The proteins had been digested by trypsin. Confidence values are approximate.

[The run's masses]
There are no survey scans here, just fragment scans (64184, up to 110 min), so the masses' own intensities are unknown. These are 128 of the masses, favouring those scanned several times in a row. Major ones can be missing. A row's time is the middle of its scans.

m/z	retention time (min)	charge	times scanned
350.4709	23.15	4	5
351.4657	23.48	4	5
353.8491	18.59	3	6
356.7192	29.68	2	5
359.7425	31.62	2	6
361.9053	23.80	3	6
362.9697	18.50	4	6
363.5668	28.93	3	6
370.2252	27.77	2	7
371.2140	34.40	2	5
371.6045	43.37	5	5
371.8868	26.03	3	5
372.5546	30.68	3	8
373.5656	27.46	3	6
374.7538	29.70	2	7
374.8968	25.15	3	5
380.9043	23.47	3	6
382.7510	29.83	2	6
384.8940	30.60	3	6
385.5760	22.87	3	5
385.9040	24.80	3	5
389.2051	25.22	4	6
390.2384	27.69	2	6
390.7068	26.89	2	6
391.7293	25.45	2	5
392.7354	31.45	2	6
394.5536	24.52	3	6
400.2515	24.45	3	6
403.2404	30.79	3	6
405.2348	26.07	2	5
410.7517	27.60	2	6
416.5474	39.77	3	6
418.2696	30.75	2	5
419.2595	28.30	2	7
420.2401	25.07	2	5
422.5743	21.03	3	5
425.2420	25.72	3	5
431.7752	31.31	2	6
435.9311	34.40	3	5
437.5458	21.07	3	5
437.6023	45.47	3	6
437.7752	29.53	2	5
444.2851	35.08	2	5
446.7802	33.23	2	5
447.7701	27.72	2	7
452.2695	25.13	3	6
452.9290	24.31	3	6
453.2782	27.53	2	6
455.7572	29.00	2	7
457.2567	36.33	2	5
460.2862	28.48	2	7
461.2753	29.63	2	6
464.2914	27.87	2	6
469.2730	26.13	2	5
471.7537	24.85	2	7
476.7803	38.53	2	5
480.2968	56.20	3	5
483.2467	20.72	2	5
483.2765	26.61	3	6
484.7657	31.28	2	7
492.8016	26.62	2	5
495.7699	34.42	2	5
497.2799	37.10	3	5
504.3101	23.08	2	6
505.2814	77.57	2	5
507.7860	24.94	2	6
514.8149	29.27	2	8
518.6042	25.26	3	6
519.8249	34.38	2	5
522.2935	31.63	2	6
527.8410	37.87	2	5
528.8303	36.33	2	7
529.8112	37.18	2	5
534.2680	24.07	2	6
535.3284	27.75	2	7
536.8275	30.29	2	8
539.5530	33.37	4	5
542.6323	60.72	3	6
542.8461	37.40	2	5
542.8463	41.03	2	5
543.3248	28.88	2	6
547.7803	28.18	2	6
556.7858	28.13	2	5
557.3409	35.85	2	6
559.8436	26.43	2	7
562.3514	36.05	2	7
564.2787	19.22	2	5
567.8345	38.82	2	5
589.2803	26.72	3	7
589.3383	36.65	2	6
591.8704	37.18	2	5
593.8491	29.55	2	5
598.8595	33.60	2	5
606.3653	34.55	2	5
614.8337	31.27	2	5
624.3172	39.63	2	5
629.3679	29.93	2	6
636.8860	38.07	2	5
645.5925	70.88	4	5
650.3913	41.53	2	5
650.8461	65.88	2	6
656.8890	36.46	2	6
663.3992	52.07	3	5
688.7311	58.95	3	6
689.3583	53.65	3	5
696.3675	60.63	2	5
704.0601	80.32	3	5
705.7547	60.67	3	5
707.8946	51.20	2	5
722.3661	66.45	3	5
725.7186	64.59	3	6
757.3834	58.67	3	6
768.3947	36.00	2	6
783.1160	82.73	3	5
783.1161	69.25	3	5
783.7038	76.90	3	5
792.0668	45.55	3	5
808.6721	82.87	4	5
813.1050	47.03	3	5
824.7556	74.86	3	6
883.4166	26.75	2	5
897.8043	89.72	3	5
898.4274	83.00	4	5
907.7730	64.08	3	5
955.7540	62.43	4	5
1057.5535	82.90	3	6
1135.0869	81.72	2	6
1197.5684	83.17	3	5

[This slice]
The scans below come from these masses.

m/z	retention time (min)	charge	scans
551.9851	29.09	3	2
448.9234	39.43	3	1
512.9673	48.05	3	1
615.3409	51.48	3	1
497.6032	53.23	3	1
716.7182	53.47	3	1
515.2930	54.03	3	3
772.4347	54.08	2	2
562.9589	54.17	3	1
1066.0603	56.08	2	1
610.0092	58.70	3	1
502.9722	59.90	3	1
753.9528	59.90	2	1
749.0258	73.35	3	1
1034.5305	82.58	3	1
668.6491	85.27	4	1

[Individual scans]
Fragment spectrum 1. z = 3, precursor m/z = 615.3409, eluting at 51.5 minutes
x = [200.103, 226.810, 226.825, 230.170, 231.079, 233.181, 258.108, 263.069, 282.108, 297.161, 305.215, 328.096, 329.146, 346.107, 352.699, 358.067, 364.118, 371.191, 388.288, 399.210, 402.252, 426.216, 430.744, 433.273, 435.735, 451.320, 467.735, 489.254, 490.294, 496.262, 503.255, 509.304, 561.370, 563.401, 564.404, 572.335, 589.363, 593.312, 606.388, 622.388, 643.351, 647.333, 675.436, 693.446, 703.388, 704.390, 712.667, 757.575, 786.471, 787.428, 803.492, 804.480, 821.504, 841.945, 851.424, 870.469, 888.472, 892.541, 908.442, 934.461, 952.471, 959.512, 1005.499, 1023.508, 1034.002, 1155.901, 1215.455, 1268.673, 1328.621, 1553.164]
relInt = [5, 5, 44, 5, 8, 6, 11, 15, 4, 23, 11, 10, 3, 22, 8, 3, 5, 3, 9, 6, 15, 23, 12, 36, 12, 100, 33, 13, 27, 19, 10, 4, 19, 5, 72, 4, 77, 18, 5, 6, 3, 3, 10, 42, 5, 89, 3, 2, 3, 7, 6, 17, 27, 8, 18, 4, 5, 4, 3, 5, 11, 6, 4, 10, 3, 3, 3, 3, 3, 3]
Sequence: (tmtpro)-QGVDM(ox)TAQELK(tmtpro)
Confidence: 99%
Ion assignments: 451.320 y1, 564.404 y2, 693.446 y3, 821.504 y4, 892.541 y5, 433.273 b1, 490.294 b2, 589.363 b3, 704.390 b4, 851.424 b5, 952.471 b6, 1023.508 b7, 675.436 y3-H2O, 803.492 y4-H2O, 804.480 y4-NH3, 402.252 y4-H2O²⁺, 572.335 b3-NH3, 787.428 b5-CH4SO, 888.472 b6-CH4SO, 934.461 b6-H2O, 959.512 b7-CH4SO, 1005.499 b7-H2O, 561.370 a3, 200.103 int(AQ), 258.108 int(QE), 263.069 int(DM(ox)), 329.146 int(AQE), 346.107 int(DM(ox)T-H2O), 364.118 int(DM(ox)T), 371.191 int(QEL), 305.215 whole tag

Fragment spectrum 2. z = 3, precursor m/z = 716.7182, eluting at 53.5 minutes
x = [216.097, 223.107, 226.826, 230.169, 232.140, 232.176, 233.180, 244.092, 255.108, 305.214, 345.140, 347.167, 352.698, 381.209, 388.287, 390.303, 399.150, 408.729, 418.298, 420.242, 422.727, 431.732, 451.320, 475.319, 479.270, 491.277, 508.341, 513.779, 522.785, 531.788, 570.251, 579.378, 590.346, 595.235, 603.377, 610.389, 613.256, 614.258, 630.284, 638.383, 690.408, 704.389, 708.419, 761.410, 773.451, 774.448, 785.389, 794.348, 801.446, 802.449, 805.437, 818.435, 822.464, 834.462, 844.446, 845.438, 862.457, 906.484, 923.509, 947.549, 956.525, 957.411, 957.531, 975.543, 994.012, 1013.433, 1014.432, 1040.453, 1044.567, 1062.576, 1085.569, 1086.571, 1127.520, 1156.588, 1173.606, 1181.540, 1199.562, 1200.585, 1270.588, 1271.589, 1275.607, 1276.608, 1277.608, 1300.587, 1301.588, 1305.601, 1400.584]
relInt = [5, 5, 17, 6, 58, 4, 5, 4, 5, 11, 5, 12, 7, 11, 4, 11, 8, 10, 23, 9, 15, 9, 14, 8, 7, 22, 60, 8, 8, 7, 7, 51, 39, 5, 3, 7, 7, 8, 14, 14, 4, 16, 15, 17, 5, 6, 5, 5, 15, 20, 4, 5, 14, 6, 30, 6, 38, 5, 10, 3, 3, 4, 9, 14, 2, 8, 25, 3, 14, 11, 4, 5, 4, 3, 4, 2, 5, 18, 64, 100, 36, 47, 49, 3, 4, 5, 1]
Sequence: (tmtpro)-DAVNGTISYTNEAGK(tmtpro)
Confidence: 99%
Ion assignments: 451.320 y1, 508.341 y2, 579.378 y3, 708.419 y4, 822.464 y5, 923.509 y6, 1086.571 y7, 1173.606 y8, 420.242 b1, 491.277 b2, 590.346 b3, 704.389 b4, 761.410 b5, 862.457 b6, 975.543 b7, 1062.576 b8, 690.408 y4-H2O, 805.437 y5-NH3, 906.484 y6-NH3, 1156.588 y8-NH3, 844.446 b6-H2O, 845.438 b6-NH3, 957.531 b7-H2O, 1044.567 b8-H2O, 834.462 a6, 947.549 a7, 345.140 int(TNE), 305.214 whole tag
Another precursor seems to contribute: (tmtpro)-IGYYPGEDGR, 2+, precursor 715.86. Ions: 232.140 y2, 347.167 y3, 475.319 b2, 630.284 y6, 638.383 b3, 801.446 b4, 1013.433 y9

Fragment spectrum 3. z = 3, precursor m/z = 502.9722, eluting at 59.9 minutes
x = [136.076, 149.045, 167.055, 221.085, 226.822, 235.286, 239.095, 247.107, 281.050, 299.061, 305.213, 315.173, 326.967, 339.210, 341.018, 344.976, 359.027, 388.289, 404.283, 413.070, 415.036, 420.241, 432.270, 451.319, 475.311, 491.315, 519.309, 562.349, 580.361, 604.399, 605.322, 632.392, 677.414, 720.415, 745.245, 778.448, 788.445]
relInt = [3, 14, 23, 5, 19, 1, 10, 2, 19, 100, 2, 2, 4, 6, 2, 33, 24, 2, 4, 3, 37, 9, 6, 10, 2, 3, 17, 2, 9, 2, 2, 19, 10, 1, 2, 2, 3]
Sequence: (tmtpro)-DVLPTPEK(tmtpro)
Confidence: 99%
Ion assignments: 451.319 y1, 580.361 y2, 677.414 y3, 339.210 y3²⁺, 420.241 b1, 519.309 b2, 632.392 b3, 562.349 y2-H2O, 491.315 a2, 604.399 a3, 305.213 whole tag

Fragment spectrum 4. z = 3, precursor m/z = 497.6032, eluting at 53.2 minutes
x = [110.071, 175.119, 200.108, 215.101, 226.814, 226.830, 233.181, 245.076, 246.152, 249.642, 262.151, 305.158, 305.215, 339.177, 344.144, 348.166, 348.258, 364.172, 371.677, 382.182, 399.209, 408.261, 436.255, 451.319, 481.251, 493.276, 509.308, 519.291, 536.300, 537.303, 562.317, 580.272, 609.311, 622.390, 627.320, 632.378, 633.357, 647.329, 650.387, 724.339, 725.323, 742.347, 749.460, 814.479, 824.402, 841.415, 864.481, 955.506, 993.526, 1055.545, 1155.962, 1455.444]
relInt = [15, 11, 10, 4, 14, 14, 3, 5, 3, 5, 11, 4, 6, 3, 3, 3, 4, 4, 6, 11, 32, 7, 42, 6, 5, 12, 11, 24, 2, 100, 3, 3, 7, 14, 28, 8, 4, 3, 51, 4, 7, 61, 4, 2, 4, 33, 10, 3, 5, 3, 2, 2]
Sequence: (tmtpro)-MTIVDEVHSR
Confidence: 99%
Ion assignments: 175.119 y1, 262.151 y2, 399.209 y3, 200.108 y3²⁺, 249.642 y4²⁺, 627.320 y5, 742.347 y6, 371.677 y6²⁺, 841.415 y7, 1055.545 y9, 436.255 b1, 537.303 b2, 650.387 b3, 749.460 b4, 864.481 b5, 993.526 b6, 382.182 y3-NH3, 481.251 y4-NH3, 609.311 y5-H2O, 305.158 y5-H2O²⁺, 724.339 y6-H2O, 725.323 y6-NH3, 519.291 b2-H2O, 632.378 b3-H2O, 408.261 a1, 509.308 a2, 622.390 a3, 215.101 int(VD), 245.076 int(DE), 344.144 int(VDE), 110.071 imm(H), 305.215 whole tag

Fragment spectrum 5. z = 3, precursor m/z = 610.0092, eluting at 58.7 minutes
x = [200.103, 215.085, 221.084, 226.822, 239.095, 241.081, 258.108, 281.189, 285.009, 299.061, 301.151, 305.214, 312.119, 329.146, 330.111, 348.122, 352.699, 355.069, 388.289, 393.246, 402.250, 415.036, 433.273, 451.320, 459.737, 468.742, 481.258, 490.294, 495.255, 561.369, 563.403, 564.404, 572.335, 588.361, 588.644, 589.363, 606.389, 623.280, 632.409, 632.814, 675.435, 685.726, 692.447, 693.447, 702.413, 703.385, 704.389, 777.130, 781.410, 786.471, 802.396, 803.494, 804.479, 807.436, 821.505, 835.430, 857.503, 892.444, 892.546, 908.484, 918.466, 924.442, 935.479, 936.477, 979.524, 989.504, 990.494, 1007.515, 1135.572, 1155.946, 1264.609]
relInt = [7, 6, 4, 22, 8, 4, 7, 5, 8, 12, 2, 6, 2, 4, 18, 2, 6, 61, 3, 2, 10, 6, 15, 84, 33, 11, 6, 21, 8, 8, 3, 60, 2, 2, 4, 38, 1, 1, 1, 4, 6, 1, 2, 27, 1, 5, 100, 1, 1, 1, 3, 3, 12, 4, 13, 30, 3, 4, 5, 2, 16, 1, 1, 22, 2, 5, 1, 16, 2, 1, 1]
Relative to scan 1, this peptide measures about 16.00 Da lighter. Recurring here: that scan's b2, b3, b4, y1, y2, y3, y4 and y5. Shifted by that mass: scan 1's b5 to 835.430, b6 to 936.477, b7 to 1007.515.
Sequence: (tmtpro)-QGVDMTAQELK(tmtpro)
Confidence: 99%
Ion assignments: 451.320 y1, 564.404 y2, 693.447 y3, 821.505 y4, 892.546 y5, 433.273 b1, 490.294 b2, 589.363 b3, 704.389 b4, 835.430 b5, 936.477 b6, 1007.515 b7, 1135.572 b8, 1264.609 b9, 675.435 y3-H2O, 803.494 y4-H2O, 804.479 y4-NH3, 402.250 y4-H2O²⁺, 572.335 b3-NH3, 918.466 b6-H2O, 989.504 b7-H2O, 990.494 b7-NH3, 561.369 a3, 807.436 a5, 908.484 a6, 979.524 a7, 200.103 int(AQ), 258.108 int(QE), 301.151 int(TAQ), 329.146 int(AQE), 330.111 int(DMT-H2O), 348.122 int(DMT), 305.214 whole tag

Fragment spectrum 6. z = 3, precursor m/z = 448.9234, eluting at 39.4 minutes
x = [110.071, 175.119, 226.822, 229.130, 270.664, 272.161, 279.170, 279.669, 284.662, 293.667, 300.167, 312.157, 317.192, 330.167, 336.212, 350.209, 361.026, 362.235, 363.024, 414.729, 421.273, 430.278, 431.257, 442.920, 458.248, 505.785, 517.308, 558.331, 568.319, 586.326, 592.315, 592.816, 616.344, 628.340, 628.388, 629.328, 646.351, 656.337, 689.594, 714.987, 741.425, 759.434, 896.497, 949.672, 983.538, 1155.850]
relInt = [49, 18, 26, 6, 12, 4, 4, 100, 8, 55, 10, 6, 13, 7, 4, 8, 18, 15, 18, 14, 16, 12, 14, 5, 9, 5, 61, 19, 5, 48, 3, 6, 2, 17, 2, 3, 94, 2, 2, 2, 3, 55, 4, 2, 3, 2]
Sequence: (tmtpro)-GSHLESLAAR
Confidence: 99%
Ion assignments: 175.119 y1, 317.192 y3, 430.278 y4, 517.308 y5, 646.351 y6, 759.434 y7, 896.497 y8, 362.235 b1, 586.326 b3, 293.667 b3²⁺, 350.209 b4²⁺, 414.729 b5²⁺, 458.248 b6²⁺, 229.130 y2-NH3, 300.167 y3-NH3, 628.340 y6-H2O, 629.328 y6-NH3, 741.425 y7-H2O, 431.257 b2-H2O, 568.319 b3-H2O, 284.662 b3-H2O²⁺, 505.785 b7-H2O²⁺, 421.273 a2, 558.331 a3, 442.920 precursor-H2O³⁺, 272.161 int(SLA), 312.157 int(LES-H2O), 330.167 int(LES), 110.071 imm(H)

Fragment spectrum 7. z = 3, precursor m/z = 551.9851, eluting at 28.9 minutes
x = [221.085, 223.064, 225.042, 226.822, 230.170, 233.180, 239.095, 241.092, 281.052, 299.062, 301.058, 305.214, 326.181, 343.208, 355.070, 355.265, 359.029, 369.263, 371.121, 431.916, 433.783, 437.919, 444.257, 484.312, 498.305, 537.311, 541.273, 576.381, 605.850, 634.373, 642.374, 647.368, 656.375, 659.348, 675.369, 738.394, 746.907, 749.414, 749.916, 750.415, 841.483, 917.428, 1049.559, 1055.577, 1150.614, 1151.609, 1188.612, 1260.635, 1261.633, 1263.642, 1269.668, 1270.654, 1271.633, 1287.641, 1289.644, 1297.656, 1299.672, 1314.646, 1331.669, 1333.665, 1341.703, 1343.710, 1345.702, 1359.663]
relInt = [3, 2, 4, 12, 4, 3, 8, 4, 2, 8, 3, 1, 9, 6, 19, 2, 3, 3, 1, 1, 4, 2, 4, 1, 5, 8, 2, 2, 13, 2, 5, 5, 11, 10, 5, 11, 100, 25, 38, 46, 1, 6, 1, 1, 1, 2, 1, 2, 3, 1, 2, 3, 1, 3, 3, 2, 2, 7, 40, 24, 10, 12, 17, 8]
Sequence: (tmtpro)-K(tmtpro)EETNTPAR
Confidence: 90%
Ion assignments: 343.208 y3, 444.257 y4, 659.348 y6, 917.428 y8, 369.263 b1²⁺, 433.783 b2²⁺, 498.305 b3²⁺, 605.850 b5²⁺, 656.375 b6²⁺, 326.181 y3-NH3, 541.273 y5-NH3, 647.368 b6-H2O²⁺, 305.214 whole tag

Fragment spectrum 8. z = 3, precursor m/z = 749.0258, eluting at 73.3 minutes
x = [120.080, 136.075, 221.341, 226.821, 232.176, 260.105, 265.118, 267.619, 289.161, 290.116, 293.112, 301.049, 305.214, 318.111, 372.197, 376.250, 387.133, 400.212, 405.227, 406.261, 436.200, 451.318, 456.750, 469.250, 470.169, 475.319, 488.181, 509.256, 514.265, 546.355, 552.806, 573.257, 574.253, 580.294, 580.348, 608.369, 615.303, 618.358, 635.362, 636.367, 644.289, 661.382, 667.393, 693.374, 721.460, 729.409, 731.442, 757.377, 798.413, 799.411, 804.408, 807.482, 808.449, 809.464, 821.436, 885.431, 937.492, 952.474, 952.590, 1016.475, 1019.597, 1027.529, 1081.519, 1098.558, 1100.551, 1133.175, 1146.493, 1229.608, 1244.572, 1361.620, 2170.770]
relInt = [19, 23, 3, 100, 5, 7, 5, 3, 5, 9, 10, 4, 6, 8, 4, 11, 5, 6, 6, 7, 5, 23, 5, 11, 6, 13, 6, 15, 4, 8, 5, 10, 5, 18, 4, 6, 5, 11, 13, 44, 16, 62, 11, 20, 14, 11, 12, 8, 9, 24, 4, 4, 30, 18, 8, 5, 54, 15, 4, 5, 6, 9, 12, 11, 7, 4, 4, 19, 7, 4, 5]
Sequence: (tmtpro)-AVADFEYEMQLAHM(ox)NR
Confidence: 99%
Ion assignments: 289.161 y2, 436.200 y3, 573.257 y4, 644.289 y5, 757.377 y6, 885.431 y7, 1016.475 y8, 376.250 b1, 475.319 b2, 546.355 b3, 661.382 b4, 808.449 b5, 937.492 b6, 1100.551 b7, 1229.608 b8, 372.197 y3-CH4SO, 509.256 y4-CH4SO, 580.294 y5-CH4SO, 693.374 y6-CH4SO, 821.436 y7-CH4SO, 952.474 y8-CH4SO, 1081.519 y9-CH4SO, 1244.572 y10-CH4SO, 120.080 imm(F), 136.075 imm(Y), 305.214 whole tag

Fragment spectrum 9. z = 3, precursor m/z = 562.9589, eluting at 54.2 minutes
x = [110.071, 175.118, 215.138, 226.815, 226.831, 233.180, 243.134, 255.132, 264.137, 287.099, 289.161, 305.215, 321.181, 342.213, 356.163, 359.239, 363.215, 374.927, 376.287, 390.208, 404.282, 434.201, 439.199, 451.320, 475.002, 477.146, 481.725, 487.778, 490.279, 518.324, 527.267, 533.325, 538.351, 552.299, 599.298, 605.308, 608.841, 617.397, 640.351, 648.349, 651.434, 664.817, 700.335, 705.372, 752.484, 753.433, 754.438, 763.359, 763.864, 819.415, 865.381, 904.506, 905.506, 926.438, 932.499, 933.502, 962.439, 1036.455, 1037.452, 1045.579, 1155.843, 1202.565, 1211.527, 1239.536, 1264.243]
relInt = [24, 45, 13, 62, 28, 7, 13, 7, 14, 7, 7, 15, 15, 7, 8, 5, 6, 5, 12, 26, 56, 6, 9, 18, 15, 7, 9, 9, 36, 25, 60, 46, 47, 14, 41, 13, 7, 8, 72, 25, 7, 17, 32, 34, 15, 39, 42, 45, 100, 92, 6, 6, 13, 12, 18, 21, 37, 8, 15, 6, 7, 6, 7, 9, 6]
Sequence: (tmtpro)-YTRPEMDMAIR
Confidence: 99%
Ion assignments: 175.118 y1, 359.239 y3, 490.279 y4, 605.308 y5, 865.381 y7, 962.439 y8, 481.725 y8²⁺, 363.215 b3²⁺, 599.298 b7²⁺, 664.817 b8²⁺, 700.335 b9²⁺, 342.213 y3-NH3, 1202.565 y10-NH3, 933.502 b5-H2O, 305.215 whole tag

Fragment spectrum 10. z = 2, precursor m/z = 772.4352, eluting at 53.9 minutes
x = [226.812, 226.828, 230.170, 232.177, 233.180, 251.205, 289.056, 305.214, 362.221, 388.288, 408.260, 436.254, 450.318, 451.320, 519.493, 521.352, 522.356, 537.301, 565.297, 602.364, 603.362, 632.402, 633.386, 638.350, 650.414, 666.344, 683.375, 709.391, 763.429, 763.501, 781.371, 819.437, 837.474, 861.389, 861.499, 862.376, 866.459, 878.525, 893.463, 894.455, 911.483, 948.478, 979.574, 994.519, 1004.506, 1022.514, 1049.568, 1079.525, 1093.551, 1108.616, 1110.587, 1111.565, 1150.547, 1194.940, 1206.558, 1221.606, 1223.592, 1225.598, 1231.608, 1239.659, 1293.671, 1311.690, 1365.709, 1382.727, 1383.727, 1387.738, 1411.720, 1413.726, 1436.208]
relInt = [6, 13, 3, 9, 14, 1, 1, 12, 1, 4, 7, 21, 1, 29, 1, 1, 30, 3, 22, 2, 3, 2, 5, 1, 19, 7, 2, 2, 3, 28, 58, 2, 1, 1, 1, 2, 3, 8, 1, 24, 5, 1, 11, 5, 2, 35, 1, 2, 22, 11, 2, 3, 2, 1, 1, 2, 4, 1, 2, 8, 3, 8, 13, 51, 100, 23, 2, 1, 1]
Sequence: (tmtpro)-METDLQAK(tmtpro)
Confidence: 99%
Ion assignments: 451.320 y1, 522.356 y2, 650.414 y3, 763.501 y4, 878.525 y5, 979.574 y6, 1108.616 y7, 436.254 b1, 565.297 b2, 666.344 b3, 781.371 b4, 894.455 b5, 1022.514 b6, 1093.551 b7, 632.402 y3-H2O, 633.386 y3-NH3, 861.499 y5-NH3, 1004.506 b6-H2O, 408.260 a1, 537.301 a2, 638.350 a3, 866.459 a5, 994.519 a6, 763.429 precursor-H2O²⁺, 305.214 whole tag

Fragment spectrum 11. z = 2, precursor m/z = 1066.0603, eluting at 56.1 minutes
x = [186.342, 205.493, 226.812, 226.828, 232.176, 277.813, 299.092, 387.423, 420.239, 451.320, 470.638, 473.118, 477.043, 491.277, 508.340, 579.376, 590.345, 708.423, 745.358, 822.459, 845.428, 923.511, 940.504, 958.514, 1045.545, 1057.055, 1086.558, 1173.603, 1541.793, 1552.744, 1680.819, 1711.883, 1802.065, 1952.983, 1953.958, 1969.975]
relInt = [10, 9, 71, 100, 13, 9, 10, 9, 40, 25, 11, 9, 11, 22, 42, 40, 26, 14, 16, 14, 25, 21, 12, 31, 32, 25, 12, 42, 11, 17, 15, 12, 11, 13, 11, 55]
Compared with scan 2, this peptide measures about 17.03 Da lighter. Shared peaks include that scan's y1, y2, y3, y4, y5, y6, y7 and y8. Moved by the same mass: that scan's b6 to 845.428, b7 to 958.514, b8 to 1045.545.
Sequence: (tmtpro)-DAVN(-nh3)GTISYTNEAGK(tmtpro)
Confidence: 70%
Next best: anything else (30%)
Ion assignments: 451.320 y1, 508.340 y2, 579.376 y3, 708.423 y4, 822.459 y5, 923.511 y6, 1086.558 y7, 1173.603 y8, 1711.883 y14, 420.239 b1, 491.277 b2, 590.345 b3, 845.428 b6, 958.514 b7, 1045.545 b8, 1552.744 b12, 1680.819 b14, 940.504 b7-H2O, 1057.055 precursor-H2O²⁺

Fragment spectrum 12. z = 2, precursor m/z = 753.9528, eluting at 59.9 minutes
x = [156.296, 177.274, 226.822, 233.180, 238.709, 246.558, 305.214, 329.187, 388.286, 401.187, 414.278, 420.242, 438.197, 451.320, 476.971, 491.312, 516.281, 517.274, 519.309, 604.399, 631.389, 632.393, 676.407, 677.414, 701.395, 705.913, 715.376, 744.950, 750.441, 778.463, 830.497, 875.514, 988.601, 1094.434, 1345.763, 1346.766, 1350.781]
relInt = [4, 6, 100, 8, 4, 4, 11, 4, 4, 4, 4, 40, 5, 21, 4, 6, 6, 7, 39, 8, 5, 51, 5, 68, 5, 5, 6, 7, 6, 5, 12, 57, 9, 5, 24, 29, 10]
Same neutral mass as scan 3, at another charge and at about the same time. The peaks in common include that scan's b1, b2, b3, y1 and y3.
Sequence: (tmtpro)-DVLPTPEK(tmtpro)
Confidence: 99%
Ion assignments: 451.320 y1, 677.414 y3, 778.463 y4, 875.514 y5, 988.601 y6, 420.242 b1, 519.309 b2, 632.393 b3, 830.497 b5, 491.312 a2, 604.399 a3, 744.950 precursor-H2O²⁺, 305.214 whole tag

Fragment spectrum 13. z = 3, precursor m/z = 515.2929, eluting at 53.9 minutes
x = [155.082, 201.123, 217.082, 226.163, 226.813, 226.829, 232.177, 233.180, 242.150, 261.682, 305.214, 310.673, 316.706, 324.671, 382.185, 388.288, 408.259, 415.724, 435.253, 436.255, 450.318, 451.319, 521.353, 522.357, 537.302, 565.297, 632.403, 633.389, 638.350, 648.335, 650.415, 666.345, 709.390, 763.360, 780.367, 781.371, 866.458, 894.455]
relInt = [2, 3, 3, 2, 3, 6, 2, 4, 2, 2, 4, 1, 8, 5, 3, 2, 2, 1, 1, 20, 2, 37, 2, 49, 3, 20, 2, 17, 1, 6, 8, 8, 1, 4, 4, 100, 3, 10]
The same neutral mass as scan 10, at another charge and at about the same time. Recurring here: scan 10's b1, b2, b3, b4, b5, y1, y2 and y3.
Sequence: (tmtpro)-METDLQAK(tmtpro)
Confidence: 99%
Ion assignments: 451.319 y1, 226.163 y1²⁺, 522.357 y2, 261.682 y2²⁺, 650.415 y3, 436.255 b1, 565.297 b2, 666.345 b3, 781.371 b4, 894.455 b5, 632.403 y3-H2O, 633.389 y3-NH3, 648.335 b3-H2O, 763.360 b4-H2O, 408.259 a1, 537.302 a2, 638.350 a3, 866.458 a5, 217.082 int(TD), 242.150 int(LQ), 305.214 whole tag

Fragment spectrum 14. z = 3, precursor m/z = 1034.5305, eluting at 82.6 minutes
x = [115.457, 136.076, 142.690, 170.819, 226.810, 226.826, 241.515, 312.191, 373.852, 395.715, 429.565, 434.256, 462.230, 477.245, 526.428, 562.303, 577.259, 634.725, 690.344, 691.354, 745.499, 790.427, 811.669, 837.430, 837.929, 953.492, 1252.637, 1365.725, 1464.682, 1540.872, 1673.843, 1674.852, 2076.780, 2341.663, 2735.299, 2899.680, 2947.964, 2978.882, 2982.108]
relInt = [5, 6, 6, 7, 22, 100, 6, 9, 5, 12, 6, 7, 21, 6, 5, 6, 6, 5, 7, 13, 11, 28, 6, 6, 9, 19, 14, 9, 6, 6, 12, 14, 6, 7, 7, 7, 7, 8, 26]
Sequence: (tmtpro)-EQEVYLGEIPLM(ox)TANGSFIINGTER
Confidence: 90%
Ion assignments: 462.230 y4, 690.344 y13²⁺, 434.256 b1, 691.354 b3, 790.427 b4, 953.492 b5, 1252.637 b8, 1365.725 b9, 136.076 imm(Y)

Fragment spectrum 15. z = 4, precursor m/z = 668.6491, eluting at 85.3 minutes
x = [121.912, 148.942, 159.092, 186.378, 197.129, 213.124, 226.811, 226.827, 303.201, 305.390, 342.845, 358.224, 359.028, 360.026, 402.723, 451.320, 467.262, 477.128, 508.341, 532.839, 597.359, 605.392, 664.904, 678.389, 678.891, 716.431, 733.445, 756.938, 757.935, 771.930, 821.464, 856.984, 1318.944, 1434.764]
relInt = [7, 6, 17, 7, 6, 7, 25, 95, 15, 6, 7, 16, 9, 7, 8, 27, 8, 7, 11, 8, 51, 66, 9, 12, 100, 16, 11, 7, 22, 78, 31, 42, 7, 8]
Sequence: (tmtpro)-GK(tmtpro)GNVEYWVALIQPGK(tmtpro)
Confidence: 99%
Ion assignments: 451.320 y1, 508.341 y2, 605.392 y3, 303.201 y3²⁺, 733.445 y4, 532.839 b5²⁺, 597.359 b6²⁺, 678.891 b7²⁺, 771.930 b8²⁺, 821.464 b9²⁺, 856.984 b10²⁺, 716.431 y4-NH3, 159.092 imm(W)

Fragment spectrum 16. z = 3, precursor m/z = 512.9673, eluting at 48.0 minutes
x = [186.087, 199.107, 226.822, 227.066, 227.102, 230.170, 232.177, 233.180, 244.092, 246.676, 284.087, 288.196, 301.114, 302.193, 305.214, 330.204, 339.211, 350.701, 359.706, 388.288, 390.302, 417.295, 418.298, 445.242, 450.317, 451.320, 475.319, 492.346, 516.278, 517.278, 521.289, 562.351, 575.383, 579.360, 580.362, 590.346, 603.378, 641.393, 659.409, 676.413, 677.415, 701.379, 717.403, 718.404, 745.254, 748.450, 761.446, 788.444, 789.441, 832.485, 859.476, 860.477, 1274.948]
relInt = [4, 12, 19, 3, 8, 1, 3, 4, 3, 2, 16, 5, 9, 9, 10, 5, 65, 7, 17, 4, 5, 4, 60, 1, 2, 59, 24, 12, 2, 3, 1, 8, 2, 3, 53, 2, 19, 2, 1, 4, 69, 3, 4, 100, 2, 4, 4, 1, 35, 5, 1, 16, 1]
Sequence: (tmtpro)-LGQDAAPEK(tmtpro)
Confidence: 99%
Ion assignments: 451.320 y1, 580.362 y2, 677.415 y3, 339.211 y3²⁺, 748.450 y4, 418.298 b1, 475.319 b2, 603.378 b3, 718.404 b4, 789.441 b5, 860.477 b6, 562.351 y2-H2O, 659.409 y3-H2O, 330.204 y3-H2O²⁺, 701.379 b4-NH3, 390.302 a1, 575.383 a3, 761.446 a5, 832.485 a6, 186.087 int(GQ), 199.107 int(PE-CO), 227.102 int(PE), 244.092 int(QD), 301.114 int(GQD), 305.214 whole tag

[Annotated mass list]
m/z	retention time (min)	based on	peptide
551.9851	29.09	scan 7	(tmtpro)-K(tmtpro)EETNTPAR
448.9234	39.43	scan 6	(tmtpro)-GSHLESLAAR
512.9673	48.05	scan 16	(tmtpro)-LGQDAAPEK(tmtpro)
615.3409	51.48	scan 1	(tmtpro)-QGVDM(ox)TAQELK(tmtpro)
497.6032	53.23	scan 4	(tmtpro)-MTIVDEVHSR
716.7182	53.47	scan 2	(tmtpro)-DAVNGTISYTNEAGK(tmtpro)
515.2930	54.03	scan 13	(tmtpro)-METDLQAK(tmtpro)
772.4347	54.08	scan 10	(tmtpro)-METDLQAK(tmtpro)
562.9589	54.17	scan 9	(tmtpro)-YTRPEMDMAIR
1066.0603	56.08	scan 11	(tmtpro)-DAVN(-nh3)GTISYTNEAGK(tmtpro) (uncertain)
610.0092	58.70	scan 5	(tmtpro)-QGVDMTAQELK(tmtpro)
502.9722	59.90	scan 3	(tmtpro)-DVLPTPEK(tmtpro)
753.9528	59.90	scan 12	(tmtpro)-DVLPTPEK(tmtpro)
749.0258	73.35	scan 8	(tmtpro)-AVADFEYEMQLAHM(ox)NR
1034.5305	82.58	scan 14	(tmtpro)-EQEVYLGEIPLM(ox)TANGSFIINGTER
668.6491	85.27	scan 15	(tmtpro)-GK(tmtpro)GNVEYWVALIQPGK(tmtpro)